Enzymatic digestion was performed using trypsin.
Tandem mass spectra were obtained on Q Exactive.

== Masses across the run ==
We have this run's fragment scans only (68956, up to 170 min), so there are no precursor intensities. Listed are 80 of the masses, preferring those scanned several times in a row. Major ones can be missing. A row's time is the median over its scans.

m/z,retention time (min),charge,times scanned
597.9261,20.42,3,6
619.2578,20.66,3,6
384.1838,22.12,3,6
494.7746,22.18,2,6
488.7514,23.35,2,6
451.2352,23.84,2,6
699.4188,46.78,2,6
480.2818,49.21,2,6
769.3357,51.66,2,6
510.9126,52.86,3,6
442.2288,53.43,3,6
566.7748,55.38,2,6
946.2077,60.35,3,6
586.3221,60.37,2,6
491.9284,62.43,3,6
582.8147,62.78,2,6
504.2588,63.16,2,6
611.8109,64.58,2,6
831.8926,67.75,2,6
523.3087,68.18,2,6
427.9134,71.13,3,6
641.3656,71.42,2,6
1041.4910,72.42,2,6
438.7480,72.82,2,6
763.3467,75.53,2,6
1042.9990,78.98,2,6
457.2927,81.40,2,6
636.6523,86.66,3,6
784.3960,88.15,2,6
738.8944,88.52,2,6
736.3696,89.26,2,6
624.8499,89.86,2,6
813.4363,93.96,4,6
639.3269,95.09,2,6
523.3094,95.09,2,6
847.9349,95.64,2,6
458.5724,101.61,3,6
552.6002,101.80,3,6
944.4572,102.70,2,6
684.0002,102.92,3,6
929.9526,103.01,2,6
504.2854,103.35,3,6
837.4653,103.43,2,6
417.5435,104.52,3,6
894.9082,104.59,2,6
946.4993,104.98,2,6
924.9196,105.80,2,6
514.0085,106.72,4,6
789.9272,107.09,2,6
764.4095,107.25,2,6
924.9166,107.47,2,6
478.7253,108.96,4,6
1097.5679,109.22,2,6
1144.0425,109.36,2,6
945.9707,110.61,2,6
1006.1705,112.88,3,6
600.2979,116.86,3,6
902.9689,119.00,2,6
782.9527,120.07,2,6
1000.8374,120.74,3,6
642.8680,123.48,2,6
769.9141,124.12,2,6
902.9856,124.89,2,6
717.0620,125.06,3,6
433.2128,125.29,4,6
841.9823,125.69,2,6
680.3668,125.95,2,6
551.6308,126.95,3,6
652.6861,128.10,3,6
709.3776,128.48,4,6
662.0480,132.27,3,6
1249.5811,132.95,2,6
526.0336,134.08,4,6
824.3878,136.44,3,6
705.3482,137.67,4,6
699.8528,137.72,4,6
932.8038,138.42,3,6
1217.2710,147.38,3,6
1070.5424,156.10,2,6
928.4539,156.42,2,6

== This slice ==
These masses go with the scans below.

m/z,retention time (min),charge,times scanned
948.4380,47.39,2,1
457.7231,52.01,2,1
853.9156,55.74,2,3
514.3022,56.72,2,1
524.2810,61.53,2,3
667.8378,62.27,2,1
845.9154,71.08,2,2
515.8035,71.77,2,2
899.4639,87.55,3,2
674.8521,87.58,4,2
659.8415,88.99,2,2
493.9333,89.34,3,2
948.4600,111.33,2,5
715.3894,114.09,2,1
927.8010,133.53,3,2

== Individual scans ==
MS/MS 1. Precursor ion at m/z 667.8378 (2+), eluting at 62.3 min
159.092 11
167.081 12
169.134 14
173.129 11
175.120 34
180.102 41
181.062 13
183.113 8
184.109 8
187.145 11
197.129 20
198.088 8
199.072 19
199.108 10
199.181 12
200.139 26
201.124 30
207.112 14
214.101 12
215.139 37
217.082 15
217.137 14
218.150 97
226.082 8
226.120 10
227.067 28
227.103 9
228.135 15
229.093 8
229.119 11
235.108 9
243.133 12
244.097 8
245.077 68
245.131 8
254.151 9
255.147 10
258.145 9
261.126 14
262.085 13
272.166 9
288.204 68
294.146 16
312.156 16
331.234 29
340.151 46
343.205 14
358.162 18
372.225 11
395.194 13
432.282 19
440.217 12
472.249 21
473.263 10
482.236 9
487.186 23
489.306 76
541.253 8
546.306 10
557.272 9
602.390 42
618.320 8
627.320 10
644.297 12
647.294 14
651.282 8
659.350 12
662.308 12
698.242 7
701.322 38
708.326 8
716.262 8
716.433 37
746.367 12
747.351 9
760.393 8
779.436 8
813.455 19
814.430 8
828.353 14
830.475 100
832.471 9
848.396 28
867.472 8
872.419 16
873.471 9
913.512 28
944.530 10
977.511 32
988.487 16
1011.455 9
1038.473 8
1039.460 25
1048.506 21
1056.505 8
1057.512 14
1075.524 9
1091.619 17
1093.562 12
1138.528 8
Fragment assignments: 200.139 (y2-H2O) | 201.124 (y2-NH3) | 217.082 (a2) | 218.150 (y2) | 227.067 (b2-H2O) | 245.077 (b2) | 331.234 (y3) | 340.151 (b3-H2O) | 358.162 (b3) | 432.282 (y4) | 487.186 (b4-H2O) | 489.306 (y5) | 602.390 (y6) | 716.262 (b6-NH3) | 716.433 (y7) | 813.455 (y8-NH3) | 828.353 (b7-H2O) | 830.475 (y8) | 913.512 (y9-CH4SO) | 977.511 (y9)
Sequence: EDLM(+15.99)NNLGTIAK
Certainty: high, 99%
Runners-up: none close

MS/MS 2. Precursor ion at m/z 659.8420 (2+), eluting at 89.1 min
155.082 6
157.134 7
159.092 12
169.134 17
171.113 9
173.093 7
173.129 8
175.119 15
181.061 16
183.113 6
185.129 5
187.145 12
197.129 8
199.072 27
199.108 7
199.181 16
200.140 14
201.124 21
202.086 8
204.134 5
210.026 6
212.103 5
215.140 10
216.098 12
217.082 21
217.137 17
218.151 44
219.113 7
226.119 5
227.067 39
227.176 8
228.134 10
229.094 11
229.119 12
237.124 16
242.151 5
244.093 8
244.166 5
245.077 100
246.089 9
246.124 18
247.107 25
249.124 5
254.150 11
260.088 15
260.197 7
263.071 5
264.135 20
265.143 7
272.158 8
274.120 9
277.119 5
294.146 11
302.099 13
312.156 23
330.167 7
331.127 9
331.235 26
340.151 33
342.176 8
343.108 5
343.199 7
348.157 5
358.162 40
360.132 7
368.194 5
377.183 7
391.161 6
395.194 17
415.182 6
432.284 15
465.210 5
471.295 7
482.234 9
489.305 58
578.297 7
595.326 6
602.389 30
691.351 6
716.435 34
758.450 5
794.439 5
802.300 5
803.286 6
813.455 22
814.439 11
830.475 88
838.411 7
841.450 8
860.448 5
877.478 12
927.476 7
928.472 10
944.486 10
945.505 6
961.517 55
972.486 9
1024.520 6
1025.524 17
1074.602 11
Relative to scan 1, this peptide measures about 15.99 Da lighter. The peaks in common include that scan's b3, y2, y3, y4, y5, y6, y7 and y8. Shifted by that mass: scan 1's y9 to 961.517.
Fragment assignments: 157.134 (internal-IA-CO) | 171.113 (internal-LG) | 185.129 (internal-IA) | 187.145 (internal-TI-CO) | 197.129 (internal-TI-H2O) | 200.140 (y2-H2O) | 201.124 (y2-NH3) | 215.140 (internal-TI) | 217.082 (a2) | 218.151 (y2) | 227.067 (b2-H2O) | 228.134 (internal-NL) | 229.094 (internal-NN) | 229.119 (internal-DL) | 245.077 (b2) | 246.089 (internal-MN) | 330.167 (a3) | 331.235 (y3) | 340.151 (b3-H2O) | 342.176 (internal-NNL) | 343.199 (internal-GTIA) | 358.162 (b3) | 432.284 (y4) | 471.295 (y5-H2O) | 489.305 (y5) | 602.389 (y6) | 716.435 (y7) | 813.455 (y8-NH3) | 830.475 (y8) | 944.486 (y9-NH3) | 961.517 (y9) | 1074.602 (y10)
Sequence: EDLMNNLGTIAK
Certainty: high, 99%
Runners-up: none close

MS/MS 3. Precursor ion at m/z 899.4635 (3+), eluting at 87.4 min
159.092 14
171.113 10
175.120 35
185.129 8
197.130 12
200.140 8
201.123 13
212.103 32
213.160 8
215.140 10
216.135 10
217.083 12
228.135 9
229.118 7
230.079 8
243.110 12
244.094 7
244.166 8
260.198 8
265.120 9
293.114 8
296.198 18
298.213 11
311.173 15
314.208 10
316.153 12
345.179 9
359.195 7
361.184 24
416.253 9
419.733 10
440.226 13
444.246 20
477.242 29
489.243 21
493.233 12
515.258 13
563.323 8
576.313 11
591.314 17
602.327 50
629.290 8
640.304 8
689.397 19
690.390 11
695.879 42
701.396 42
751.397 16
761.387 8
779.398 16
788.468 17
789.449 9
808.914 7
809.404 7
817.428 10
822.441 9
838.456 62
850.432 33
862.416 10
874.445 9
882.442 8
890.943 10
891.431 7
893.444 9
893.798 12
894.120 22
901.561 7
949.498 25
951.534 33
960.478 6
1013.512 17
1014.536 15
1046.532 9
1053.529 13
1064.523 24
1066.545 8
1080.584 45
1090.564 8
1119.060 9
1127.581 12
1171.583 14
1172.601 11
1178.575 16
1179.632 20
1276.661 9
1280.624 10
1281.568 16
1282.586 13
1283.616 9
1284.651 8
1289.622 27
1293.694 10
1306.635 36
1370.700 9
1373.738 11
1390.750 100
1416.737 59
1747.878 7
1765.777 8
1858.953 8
Fragment assignments: 171.113 (internal-AV) | 175.120 (y1) | 201.123 (internal-EV-CO) | 212.103 (internal-PN) | 213.160 (internal-VL) | 216.135 (b2) | 217.083 (internal-SE) | 229.118 (internal-EV) | 230.079 (internal-DN) | 243.110 (internal-NQ) | 311.173 (internal-PNV) | 316.153 (internal-SEV) | 345.179 (b3) | 359.195 (internal-STAV) | 361.184 (y3) | 416.253 (a4) | 419.733 (y7 2+) | 444.246 (b4) | 489.243 (y4) | 563.323 (a5) | 591.314 (b5) | 602.327 (y5) | 695.879 (y12 2+) | 701.396 (y6) | 751.397 (y13-NH3 2+) | 761.387 (b7-H2O) | 779.398 (b7) | 808.914 (b15 2+) | 822.441 (a8) | 838.456 (y7) | 850.432 (b8) | 874.445 (y15 2+) | 893.798 (p-NH3 3+) | 949.498 (b9) | 951.534 (y8) | 1046.532 (b10-H2O) | 1053.529 (y19 2+) | 1064.523 (b10) | 1080.584 (y9) | 1178.575 (b11) | 1276.661 (y11-NH3) | 1284.651 (y23 2+) | 1289.622 (b12-NH3) | 1293.694 (y11) | 1306.635 (b12) | 1373.738 (y12-NH3) | 1390.750 (y12) | 1747.878 (y15)
Sequence: KSEVFSTAVDNQPNVEIHVLQGER
Certainty: high, 99%
Runners-up: none close

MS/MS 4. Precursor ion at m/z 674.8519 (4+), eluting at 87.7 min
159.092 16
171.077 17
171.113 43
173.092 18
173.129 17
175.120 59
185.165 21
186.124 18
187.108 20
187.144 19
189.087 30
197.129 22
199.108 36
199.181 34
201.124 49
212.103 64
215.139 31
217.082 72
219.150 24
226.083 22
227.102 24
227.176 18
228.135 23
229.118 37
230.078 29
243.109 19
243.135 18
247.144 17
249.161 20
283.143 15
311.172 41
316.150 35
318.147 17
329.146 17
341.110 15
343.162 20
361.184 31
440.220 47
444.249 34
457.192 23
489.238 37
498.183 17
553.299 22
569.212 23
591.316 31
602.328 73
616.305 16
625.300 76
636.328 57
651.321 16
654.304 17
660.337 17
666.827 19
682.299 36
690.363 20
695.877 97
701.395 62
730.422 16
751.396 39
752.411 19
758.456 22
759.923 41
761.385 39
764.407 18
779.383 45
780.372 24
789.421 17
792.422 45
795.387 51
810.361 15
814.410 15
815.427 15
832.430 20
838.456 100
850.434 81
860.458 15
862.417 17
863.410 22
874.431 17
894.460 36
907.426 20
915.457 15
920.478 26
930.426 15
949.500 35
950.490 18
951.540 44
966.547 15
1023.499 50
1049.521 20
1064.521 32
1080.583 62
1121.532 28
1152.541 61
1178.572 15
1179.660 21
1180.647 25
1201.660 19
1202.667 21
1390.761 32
The same neutral mass as scan 3, in a different charge state and at about the same time. The peaks in common include that scan's y4, y5, y6, y7, y8, y9, y12 and y12 2+.
Fragment assignments: 173.092 (b3 2+) | 175.120 (y1) | 199.108 (b2-NH3) | 311.172 (internal-PNV) | 316.150 (internal-SEV) | 329.146 (internal-VDN) | 343.162 (internal-NVE) | 361.184 (y3) | 444.249 (b4) | 489.238 (y4) | 553.299 (internal-PNVEI) | 591.316 (b5) | 602.328 (y5) | 660.337 (b6-H2O) | 690.363 (internal-PNVEIH) | 695.877 (y12 2+) | 701.395 (y6) | 751.396 (y13-NH3 2+) | 761.385 (b7-H2O) | 832.430 (b8-H2O) | 838.456 (y7) | 850.434 (b8) | 915.457 (y16-NH3 2+) | 949.500 (b9) | 950.490 (y17-H2O 2+) | 951.540 (y8) | 1064.521 (b10) | 1080.583 (y9) | 1178.572 (b11) | 1179.660 (y10) | 1390.761 (y12)
Sequence: KSEVFSTAVDNQPNVEIHVLQGER
Certainty: high, 99%
Runners-up: none close

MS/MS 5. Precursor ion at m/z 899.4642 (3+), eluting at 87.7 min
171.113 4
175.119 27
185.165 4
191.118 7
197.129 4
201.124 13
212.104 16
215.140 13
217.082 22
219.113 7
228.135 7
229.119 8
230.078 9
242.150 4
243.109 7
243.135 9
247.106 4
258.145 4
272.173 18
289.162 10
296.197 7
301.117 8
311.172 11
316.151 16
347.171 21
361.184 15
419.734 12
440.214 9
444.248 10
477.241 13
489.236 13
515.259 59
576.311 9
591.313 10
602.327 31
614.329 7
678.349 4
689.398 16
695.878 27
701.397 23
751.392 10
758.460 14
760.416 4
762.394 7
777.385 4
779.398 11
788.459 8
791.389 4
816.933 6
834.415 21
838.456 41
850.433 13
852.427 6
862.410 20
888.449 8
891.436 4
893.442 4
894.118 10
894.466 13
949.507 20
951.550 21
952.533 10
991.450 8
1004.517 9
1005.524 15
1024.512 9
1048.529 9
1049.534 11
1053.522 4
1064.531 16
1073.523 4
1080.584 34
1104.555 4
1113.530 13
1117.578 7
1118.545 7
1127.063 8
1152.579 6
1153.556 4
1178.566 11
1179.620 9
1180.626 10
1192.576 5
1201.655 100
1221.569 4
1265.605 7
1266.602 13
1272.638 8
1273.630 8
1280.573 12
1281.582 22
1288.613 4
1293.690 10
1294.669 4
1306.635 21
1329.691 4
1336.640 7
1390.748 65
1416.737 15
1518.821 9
Same precursor as scan 3 and at about the same time. Recurring here: scan 3's y7, y7 2+, y8, y9, y11, y12, y12 2+ and y19 2+.
Fragment assignments: 175.119 (y1) | 311.172 (internal-PNV) | 316.151 (internal-SEV) | 361.184 (y3) | 419.734 (y7 2+) | 440.214 (internal-PNVE) | 444.248 (b4) | 489.236 (y4) | 591.313 (b5) | 602.327 (y5) | 678.349 (b6) | 695.878 (y12 2+) | 701.397 (y6) | 751.392 (y13-NH3 2+) | 779.398 (b7) | 816.933 (y14 2+) | 838.456 (y7) | 850.433 (b8) | 949.507 (b9) | 951.550 (y8) | 1053.522 (y19 2+) | 1064.531 (b10) | 1080.584 (y9) | 1104.555 (b20 2+) | 1118.545 (y20-NH3 2+) | 1127.063 (y20 2+) | 1178.566 (b11) | 1288.613 (b12-H2O) | 1293.690 (y11) | 1306.635 (b12) | 1390.748 (y12) | 1518.821 (y13)
Sequence: KSEVFSTAVDNQPNVEIHVLQGER
Certainty: high, 99%
Runners-up: none close

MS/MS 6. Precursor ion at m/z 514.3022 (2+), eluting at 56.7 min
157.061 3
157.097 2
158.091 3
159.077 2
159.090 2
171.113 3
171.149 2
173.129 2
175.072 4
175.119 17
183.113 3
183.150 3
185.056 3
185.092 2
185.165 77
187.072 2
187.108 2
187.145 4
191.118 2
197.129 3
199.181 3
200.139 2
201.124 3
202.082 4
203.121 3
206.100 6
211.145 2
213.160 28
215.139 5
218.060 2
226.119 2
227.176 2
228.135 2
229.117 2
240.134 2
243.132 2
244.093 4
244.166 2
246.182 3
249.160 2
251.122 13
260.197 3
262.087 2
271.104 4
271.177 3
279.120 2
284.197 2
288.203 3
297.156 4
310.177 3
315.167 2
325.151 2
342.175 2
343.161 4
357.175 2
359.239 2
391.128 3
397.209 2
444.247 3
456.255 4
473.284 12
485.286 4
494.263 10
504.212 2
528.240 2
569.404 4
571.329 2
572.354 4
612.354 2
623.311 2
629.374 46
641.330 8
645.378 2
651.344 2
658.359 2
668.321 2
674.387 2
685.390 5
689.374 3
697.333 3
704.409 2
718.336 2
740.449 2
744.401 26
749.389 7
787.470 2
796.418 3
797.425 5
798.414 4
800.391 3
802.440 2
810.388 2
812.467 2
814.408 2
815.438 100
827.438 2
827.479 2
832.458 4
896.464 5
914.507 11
Fragment assignments: 157.097 (internal-GV) | 158.091 (y1-NH3) | 159.077 (internal-AD-CO) | 171.113 (internal-VA) | 175.119 (y1) | 185.165 (a2) | 187.072 (internal-AD) | 213.160 (b2) | 244.093 (internal-ADG) | 271.177 (y2-NH3) | 284.197 (b3) | 288.203 (y2) | 342.175 (internal-GVNA) | 343.161 (internal-VADG) | 359.239 (y3) | 456.255 (y4-NH3) | 473.284 (y4) | 572.354 (y5) | 629.374 (y6) | 651.344 (b7-H2O) | 744.401 (y7) | 797.425 (y8-H2O) | 798.414 (y8-NH3) | 815.438 (y8) | 914.507 (y9)
Sequence: LVADGVNALR
Certainty: high, 99%
Runners-up: none close

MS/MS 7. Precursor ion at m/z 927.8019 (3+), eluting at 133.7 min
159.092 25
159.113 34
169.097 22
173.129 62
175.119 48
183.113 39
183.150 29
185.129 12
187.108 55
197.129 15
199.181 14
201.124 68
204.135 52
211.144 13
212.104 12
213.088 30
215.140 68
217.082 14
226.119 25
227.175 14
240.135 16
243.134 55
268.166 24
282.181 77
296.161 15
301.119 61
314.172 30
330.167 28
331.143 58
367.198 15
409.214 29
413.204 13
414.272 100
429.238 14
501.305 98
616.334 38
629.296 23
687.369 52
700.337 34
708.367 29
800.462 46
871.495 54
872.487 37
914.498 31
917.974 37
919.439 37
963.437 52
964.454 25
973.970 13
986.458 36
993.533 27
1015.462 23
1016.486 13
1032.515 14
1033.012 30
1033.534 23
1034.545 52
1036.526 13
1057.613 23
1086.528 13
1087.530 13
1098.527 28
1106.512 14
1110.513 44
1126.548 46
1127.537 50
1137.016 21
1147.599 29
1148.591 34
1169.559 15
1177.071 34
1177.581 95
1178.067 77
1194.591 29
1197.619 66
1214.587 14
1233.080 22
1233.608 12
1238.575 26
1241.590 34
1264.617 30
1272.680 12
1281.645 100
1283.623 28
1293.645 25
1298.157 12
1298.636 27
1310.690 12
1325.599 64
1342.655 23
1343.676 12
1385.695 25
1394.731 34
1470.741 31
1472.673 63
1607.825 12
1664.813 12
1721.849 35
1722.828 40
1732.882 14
Fragment assignments: 159.113 (y3 2+) | 169.097 (b2-H2O) | 187.108 (b2) | 204.135 (y2) | 268.166 (internal-PLG) | 282.181 (b3-H2O) | 330.167 (internal-SLE) | 413.204 (internal-DSPL) | 414.272 (y4) | 429.238 (b4) | 501.305 (y5) | 616.334 (y6) | 687.369 (y7) | 700.337 (b7-H2O) | 800.462 (y8) | 871.495 (y9) | 917.974 (y17 2+) | 1032.515 (y19 2+) | 1033.012 (y19 2+ M+1) | 1034.545 (y10) | 1126.548 (y21 2+) | 1177.071 (y22 2+) | 1197.619 (y11) | 1233.080 (b23 2+) | 1241.590 (y23 2+) | 1293.645 (b13-H2O) | 1298.157 (y24 2+) | 1310.690 (y12) | 1470.741 (y13) | 1664.813 (y15) | 1721.849 (y16)
Sequence: VSLETGMTQLGGHC(+57.02)IYYALADSPLGK
Certainty: high, 99%
Runners-up: none close

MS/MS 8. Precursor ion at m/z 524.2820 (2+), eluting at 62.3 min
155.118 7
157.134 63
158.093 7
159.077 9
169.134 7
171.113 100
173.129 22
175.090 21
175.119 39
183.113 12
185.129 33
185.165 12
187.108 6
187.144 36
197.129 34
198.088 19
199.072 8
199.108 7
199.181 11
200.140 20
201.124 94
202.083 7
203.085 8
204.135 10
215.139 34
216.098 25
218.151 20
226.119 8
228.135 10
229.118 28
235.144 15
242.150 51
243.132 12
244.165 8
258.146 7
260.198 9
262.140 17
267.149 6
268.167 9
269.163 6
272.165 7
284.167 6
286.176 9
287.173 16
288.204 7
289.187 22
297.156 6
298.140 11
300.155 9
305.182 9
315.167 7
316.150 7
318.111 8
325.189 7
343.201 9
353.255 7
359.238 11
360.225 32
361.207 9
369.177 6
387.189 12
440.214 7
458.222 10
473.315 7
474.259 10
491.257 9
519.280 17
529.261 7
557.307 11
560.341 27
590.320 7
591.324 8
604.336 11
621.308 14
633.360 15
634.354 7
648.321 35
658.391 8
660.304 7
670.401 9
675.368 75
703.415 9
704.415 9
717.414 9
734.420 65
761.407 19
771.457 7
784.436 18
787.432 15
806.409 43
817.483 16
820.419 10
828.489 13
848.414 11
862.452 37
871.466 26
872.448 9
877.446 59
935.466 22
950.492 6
Fragment assignments: 171.113 (b2) | 200.140 (y2-H2O) | 201.124 (y2-NH3) | 218.151 (y2) | 242.150 (b3) | 289.187 (y3) | 298.140 (internal-DSI-H2O) | 316.150 (internal-DSI) | 318.111 (internal-AMD) | 343.201 (y4-NH3) | 360.225 (y4) | 387.189 (internal-DSIA) | 560.341 (y6) | 675.368 (y7) | 806.409 (y8) | 877.446 (y9)
Sequence: GLAMDSIAAAK
Certainty: high, 99%
Runners-up: none close

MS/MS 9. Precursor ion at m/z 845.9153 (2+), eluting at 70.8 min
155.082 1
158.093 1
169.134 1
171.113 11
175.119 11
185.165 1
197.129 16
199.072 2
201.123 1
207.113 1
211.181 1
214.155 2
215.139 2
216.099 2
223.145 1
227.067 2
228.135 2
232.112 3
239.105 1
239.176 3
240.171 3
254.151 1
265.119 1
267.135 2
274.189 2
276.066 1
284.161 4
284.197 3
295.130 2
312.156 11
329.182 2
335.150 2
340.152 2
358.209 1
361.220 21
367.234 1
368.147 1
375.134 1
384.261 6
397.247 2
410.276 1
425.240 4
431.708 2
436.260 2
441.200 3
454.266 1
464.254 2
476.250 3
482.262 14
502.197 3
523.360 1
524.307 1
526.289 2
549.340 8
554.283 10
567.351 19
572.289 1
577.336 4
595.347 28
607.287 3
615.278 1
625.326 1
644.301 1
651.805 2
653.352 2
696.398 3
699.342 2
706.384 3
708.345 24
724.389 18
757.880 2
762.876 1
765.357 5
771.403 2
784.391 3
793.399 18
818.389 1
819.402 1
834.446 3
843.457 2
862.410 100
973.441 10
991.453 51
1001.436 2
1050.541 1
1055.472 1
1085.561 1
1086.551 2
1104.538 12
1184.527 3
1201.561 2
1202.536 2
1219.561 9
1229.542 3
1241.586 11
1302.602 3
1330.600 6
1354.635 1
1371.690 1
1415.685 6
Fragment assignments: 155.082 (internal-PG) | 158.093 (y1-NH3) | 175.119 (y1) | 232.112 (a2) | 274.189 (y2) | 361.220 (y3) | 431.708 (y8 2+) | 476.250 (y4) | 502.197 (internal-PGTMD) | 607.287 (y5) | 765.357 (y7) | 862.410 (y8) | 973.441 (y9-H2O) | 991.453 (y9) | 1104.538 (y10) | 1201.561 (y11-H2O) | 1202.536 (y11-NH3) | 1219.561 (y11) | 1302.602 (a12) | 1330.600 (b12)
Sequence: C(+57.02)VLVDLEPGTMDSVR
Certainty: high, 99%
Runners-up: none close

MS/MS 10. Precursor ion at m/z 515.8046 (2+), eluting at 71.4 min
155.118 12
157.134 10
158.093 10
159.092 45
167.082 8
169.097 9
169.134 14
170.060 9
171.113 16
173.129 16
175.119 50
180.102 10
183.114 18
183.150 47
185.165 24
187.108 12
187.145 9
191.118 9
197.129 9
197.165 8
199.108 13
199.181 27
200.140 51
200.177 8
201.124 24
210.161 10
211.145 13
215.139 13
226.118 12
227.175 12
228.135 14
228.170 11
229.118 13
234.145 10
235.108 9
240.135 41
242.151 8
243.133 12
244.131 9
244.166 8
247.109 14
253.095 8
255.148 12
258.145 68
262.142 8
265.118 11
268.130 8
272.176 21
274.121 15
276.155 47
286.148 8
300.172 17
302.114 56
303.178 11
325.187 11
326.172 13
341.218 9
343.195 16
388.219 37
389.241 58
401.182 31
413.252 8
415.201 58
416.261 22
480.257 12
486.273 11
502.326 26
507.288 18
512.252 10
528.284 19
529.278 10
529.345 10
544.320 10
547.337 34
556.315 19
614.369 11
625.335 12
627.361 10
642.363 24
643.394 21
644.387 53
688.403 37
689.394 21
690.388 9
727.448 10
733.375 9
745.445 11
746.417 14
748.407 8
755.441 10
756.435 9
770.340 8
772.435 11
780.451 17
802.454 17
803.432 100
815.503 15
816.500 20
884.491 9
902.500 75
Fragment assignments: 159.092 (W immonium) | 200.177 (a2) | 210.161 (b2-H2O) | 211.145 (b2-NH3) | 228.170 (b2) | 258.145 (y2-H2O) | 276.155 (y2) | 325.187 (b3-H2O) | 326.172 (b3-NH3) | 343.195 (b3) | 389.241 (y3) | 401.182 (internal-VDW) | 413.252 (internal-WLL) | 415.201 (internal-DWL) | 502.326 (y4) | 507.288 (p-NH3 2+) | 512.252 (b4-NH3) | 528.284 (internal-DWLL) | 529.278 (b4) | 614.369 (a5) | 625.335 (b5-NH3) | 642.363 (b5) | 688.403 (y5) | 727.448 (a6) | 755.441 (b6) | 803.432 (y6) | 884.491 (b7) | 902.500 (y7)
Sequence: KVDWLLEK
Certainty: high, 99%
Runners-up: none close

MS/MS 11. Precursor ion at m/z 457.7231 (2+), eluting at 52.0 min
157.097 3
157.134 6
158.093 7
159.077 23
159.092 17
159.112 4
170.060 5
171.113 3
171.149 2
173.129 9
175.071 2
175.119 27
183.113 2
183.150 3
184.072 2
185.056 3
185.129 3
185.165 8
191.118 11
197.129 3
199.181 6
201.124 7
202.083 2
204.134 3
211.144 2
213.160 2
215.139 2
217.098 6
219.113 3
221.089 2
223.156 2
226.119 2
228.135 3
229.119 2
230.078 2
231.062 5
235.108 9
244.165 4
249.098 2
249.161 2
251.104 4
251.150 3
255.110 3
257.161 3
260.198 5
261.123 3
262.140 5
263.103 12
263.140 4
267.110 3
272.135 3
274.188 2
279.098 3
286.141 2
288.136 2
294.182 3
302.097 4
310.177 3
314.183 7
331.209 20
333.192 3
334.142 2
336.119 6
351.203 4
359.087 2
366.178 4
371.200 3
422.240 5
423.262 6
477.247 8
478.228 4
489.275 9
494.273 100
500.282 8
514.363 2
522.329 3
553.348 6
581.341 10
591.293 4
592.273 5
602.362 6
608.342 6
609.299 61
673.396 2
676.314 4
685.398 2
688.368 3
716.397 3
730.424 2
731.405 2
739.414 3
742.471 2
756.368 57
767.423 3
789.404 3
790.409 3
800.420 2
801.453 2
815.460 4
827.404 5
Fragment assignments: 157.097 (internal-GV) | 158.093 (y1-NH3) | 159.077 (b2) | 175.119 (y1) | 191.118 (internal-AF-CO) | 219.113 (internal-AF) | 235.108 (internal-FD-CO) | 251.104 (internal-DY-CO) | 257.161 (y2-NH3) | 263.103 (internal-FD) | 274.188 (y2) | 279.098 (internal-DY) | 288.136 (b3-H2O) | 314.183 (y3-NH3) | 331.209 (y3) | 334.142 (internal-AFD) | 336.119 (internal-DYG) | 477.247 (y4-NH3) | 494.273 (y4) | 591.293 (y5-H2O) | 592.273 (y5-NH3) | 609.299 (y5) | 756.368 (y6) | 827.404 (y7)
Sequence: SAFDYGVR
Certainty: high, 99%
Runners-up: none close

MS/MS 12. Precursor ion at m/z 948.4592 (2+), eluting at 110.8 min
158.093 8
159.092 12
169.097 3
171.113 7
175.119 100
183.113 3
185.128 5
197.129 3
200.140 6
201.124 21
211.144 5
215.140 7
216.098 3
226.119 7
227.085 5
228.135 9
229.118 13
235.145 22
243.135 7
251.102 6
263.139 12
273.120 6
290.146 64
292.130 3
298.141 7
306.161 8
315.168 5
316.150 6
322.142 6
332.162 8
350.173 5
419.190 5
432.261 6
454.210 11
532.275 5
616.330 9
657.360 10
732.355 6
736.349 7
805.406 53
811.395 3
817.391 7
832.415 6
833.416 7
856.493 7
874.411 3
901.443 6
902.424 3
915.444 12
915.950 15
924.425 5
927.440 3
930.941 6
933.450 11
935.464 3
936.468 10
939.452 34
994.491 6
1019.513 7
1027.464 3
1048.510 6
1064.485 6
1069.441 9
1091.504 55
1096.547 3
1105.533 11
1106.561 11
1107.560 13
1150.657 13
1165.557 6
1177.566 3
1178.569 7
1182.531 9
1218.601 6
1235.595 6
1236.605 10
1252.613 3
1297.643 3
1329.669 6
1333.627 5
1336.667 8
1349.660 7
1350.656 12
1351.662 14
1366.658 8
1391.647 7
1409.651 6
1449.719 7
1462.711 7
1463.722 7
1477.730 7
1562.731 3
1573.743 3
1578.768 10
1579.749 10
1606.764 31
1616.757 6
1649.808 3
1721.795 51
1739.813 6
Fragment assignments: no ion series assigned
Sequence: none found

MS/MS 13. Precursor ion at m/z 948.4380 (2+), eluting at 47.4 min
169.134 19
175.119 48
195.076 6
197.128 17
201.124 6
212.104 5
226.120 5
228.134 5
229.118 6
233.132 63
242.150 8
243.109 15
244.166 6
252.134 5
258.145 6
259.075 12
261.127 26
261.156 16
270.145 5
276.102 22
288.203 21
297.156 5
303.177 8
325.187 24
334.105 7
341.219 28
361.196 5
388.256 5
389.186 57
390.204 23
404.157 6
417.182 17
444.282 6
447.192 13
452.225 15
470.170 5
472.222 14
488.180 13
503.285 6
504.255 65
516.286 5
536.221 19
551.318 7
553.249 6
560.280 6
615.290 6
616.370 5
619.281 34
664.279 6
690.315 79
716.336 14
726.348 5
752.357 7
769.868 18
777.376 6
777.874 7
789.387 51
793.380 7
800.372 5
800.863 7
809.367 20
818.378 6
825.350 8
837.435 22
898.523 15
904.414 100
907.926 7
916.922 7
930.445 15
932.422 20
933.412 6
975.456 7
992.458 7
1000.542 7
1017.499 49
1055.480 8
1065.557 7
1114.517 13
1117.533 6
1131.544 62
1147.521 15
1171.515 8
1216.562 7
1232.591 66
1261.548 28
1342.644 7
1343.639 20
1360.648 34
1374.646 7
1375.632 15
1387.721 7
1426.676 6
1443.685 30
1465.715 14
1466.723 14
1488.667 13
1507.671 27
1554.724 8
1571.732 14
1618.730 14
Fragment assignments: 175.119 (y1) | 197.128 (b2-CH4SO) | 201.124 (internal-LD-CO) | 228.134 (internal-NL) | 229.118 (internal-LD) | 233.132 (a2) | 242.150 (internal-IQ) | 261.127 (b2) | 276.102 (internal-QM(+15.99)) | 303.177 (y3) | 325.187 (b3-CH4SO) | 361.196 (a3) | 389.186 (b3) | 404.157 (internal-QM(+15.99)Q) | 472.222 (b4-CH4SO) | 504.255 (y5) | 536.221 (b4) | 619.281 (y6) | 664.279 (b5) | 690.315 (y7) | 789.387 (y8) | 809.367 (y15-H2O 2+) | 818.378 (y15 2+) | 904.414 (y9) | 992.458 (b8) | 1017.499 (y10) | 1114.517 (y11-NH3) | 1131.544 (y11) | 1232.591 (y12) | 1342.644 (y13-H2O) | 1360.648 (y13) | 1443.685 (y14-CH4SO) | 1507.671 (y14) | 1618.730 (y15-NH3)
Sequence: M(+15.99)IQM(+15.99)QTNLDVADNSGAR
Certainty: high, 99%
Runners-up: none close

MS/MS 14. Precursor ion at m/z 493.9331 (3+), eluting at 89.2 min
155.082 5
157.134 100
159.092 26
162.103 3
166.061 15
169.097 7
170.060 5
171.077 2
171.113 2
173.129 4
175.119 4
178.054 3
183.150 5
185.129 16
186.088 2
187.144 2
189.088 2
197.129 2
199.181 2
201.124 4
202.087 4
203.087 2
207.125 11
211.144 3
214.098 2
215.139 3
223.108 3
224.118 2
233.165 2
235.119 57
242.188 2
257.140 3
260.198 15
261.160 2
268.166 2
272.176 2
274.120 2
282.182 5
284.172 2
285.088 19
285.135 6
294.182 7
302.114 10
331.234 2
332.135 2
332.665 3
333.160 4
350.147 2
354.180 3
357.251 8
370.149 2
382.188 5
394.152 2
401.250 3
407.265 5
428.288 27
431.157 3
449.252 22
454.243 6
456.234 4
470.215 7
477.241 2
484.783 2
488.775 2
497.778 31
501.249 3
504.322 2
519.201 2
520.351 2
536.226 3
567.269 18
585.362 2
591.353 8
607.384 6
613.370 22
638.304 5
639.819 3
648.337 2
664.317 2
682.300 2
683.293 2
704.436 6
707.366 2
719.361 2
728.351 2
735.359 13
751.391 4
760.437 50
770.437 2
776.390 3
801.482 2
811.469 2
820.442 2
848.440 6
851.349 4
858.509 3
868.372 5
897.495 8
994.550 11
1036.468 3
Fragment assignments: 157.134 (a2) | 159.092 (W immonium) | 169.097 (internal-PA) | 185.129 (b2) | 186.088 (internal-GQ) | 207.125 (internal-PH-CO) | 235.119 (internal-PH) | 242.188 (y2-H2O) | 257.140 (internal-HF-CO) | 260.198 (y2) | 274.120 (internal-WD-CO) | 282.182 (internal-PAI) | 285.135 (internal-HF) | 302.114 (internal-WD) | 331.234 (y3) | 350.147 (internal-DPH) | 354.180 (internal-GQPA) | 382.188 (internal-PHF) | 428.288 (y4) | 449.252 (y8 2+) | 470.215 (internal-HFGQ) | 497.778 (y9 2+) | 536.226 (internal-WDPH) | 567.269 (internal-PHFGQ) | 613.370 (y6) | 639.819 (y11-NH3 2+) | 648.337 (y11 2+) | 760.437 (y7) | 897.495 (y8) | 994.550 (y9)
Sequence: AIWDPHFGQPAIK
Certainty: medium, 65%
Runners-up: AIWDPHFGQPALK (very low, 35%)
Mass alone cannot separate the I and L versions.

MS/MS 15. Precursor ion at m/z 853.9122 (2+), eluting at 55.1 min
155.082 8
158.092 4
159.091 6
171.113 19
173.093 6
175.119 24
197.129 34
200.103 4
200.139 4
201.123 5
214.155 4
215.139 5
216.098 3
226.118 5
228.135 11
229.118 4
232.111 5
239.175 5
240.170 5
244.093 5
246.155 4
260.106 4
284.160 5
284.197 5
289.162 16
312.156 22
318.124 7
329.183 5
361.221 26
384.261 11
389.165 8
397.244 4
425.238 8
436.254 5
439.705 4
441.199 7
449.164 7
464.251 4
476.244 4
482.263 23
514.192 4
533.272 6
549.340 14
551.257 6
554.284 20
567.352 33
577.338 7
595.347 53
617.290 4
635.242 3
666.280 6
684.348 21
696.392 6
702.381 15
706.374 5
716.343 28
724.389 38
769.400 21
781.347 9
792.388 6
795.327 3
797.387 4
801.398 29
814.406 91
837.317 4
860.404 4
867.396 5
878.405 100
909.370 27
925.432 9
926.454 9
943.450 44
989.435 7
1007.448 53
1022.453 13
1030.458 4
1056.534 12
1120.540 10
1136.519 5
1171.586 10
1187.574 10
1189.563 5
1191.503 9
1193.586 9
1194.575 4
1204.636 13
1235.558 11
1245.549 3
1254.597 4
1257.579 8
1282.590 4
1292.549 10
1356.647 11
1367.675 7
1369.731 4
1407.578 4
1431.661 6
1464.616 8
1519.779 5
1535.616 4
Relative to scan 9, the neutral mass is about 15.99 Da heavier. Shared peaks include that scan's y1, y3 and y4. Moved by the same mass, divided by the ion's charge: that scan's y7 to 781.347, y8 to 878.405, y8 2+ to 439.705, y9 to 1007.448, y10 to 1120.540.
Fragment assignments: 158.092 (y1-NH3) | 175.119 (y1) | 232.111 (a2) | 260.106 (b2) | 361.221 (y3) | 439.705 (y8 2+) | 476.244 (y4) | 781.347 (y7) | 814.406 (y8-CH4SO) | 860.404 (y8-H2O) | 878.405 (y8) | 926.454 (b8) | 943.450 (y9-CH4SO) | 989.435 (y9-H2O) | 1007.448 (y9) | 1056.534 (y10-CH4SO) | 1120.540 (y10) | 1235.558 (y11)
Sequence: C(+57.02)VLVDLEPGTM(+15.99)DSVR
Certainty: high, 99%
Runners-up: none close

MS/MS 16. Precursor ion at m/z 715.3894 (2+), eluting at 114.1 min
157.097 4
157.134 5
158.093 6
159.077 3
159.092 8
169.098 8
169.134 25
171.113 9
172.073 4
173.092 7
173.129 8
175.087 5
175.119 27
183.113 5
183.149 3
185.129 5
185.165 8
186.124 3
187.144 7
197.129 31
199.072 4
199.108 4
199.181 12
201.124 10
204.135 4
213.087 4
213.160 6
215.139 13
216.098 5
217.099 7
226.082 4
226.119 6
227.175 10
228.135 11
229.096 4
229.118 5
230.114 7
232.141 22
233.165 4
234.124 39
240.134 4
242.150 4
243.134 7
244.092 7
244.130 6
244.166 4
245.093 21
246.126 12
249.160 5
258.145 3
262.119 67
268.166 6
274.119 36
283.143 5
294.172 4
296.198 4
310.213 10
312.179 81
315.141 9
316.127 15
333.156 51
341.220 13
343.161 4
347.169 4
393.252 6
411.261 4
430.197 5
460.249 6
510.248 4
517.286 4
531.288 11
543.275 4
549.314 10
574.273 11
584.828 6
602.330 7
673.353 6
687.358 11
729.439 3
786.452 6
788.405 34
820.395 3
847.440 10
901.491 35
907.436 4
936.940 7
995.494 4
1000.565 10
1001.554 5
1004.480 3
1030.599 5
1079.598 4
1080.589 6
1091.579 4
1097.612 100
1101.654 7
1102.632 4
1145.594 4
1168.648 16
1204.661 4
Fragment assignments: no ion series assigned
Sequence: unassigned

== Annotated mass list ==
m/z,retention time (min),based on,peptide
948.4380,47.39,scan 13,M(+15.99)IQM(+15.99)QTNLDVADNSGAR
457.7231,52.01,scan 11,SAFDYGVR
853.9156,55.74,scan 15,C(+57.02)VLVDLEPGTM(+15.99)DSVR
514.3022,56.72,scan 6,LVADGVNALR
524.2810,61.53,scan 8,GLAMDSIAAAK
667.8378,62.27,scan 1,EDLM(+15.99)NNLGTIAK
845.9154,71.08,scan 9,C(+57.02)VLVDLEPGTMDSVR
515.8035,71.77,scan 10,KVDWLLEK
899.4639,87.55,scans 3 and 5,KSEVFSTAVDNQPNVEIHVLQGER
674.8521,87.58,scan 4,KSEVFSTAVDNQPNVEIHVLQGER
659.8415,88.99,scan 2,EDLMNNLGTIAK
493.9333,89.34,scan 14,AIWDPHFGQPAIK (I or L uncertain)
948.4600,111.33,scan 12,unlabelled
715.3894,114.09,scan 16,unlabelled
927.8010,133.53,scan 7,VSLETGMTQLGGHC(+57.02)IYYALADSPLGK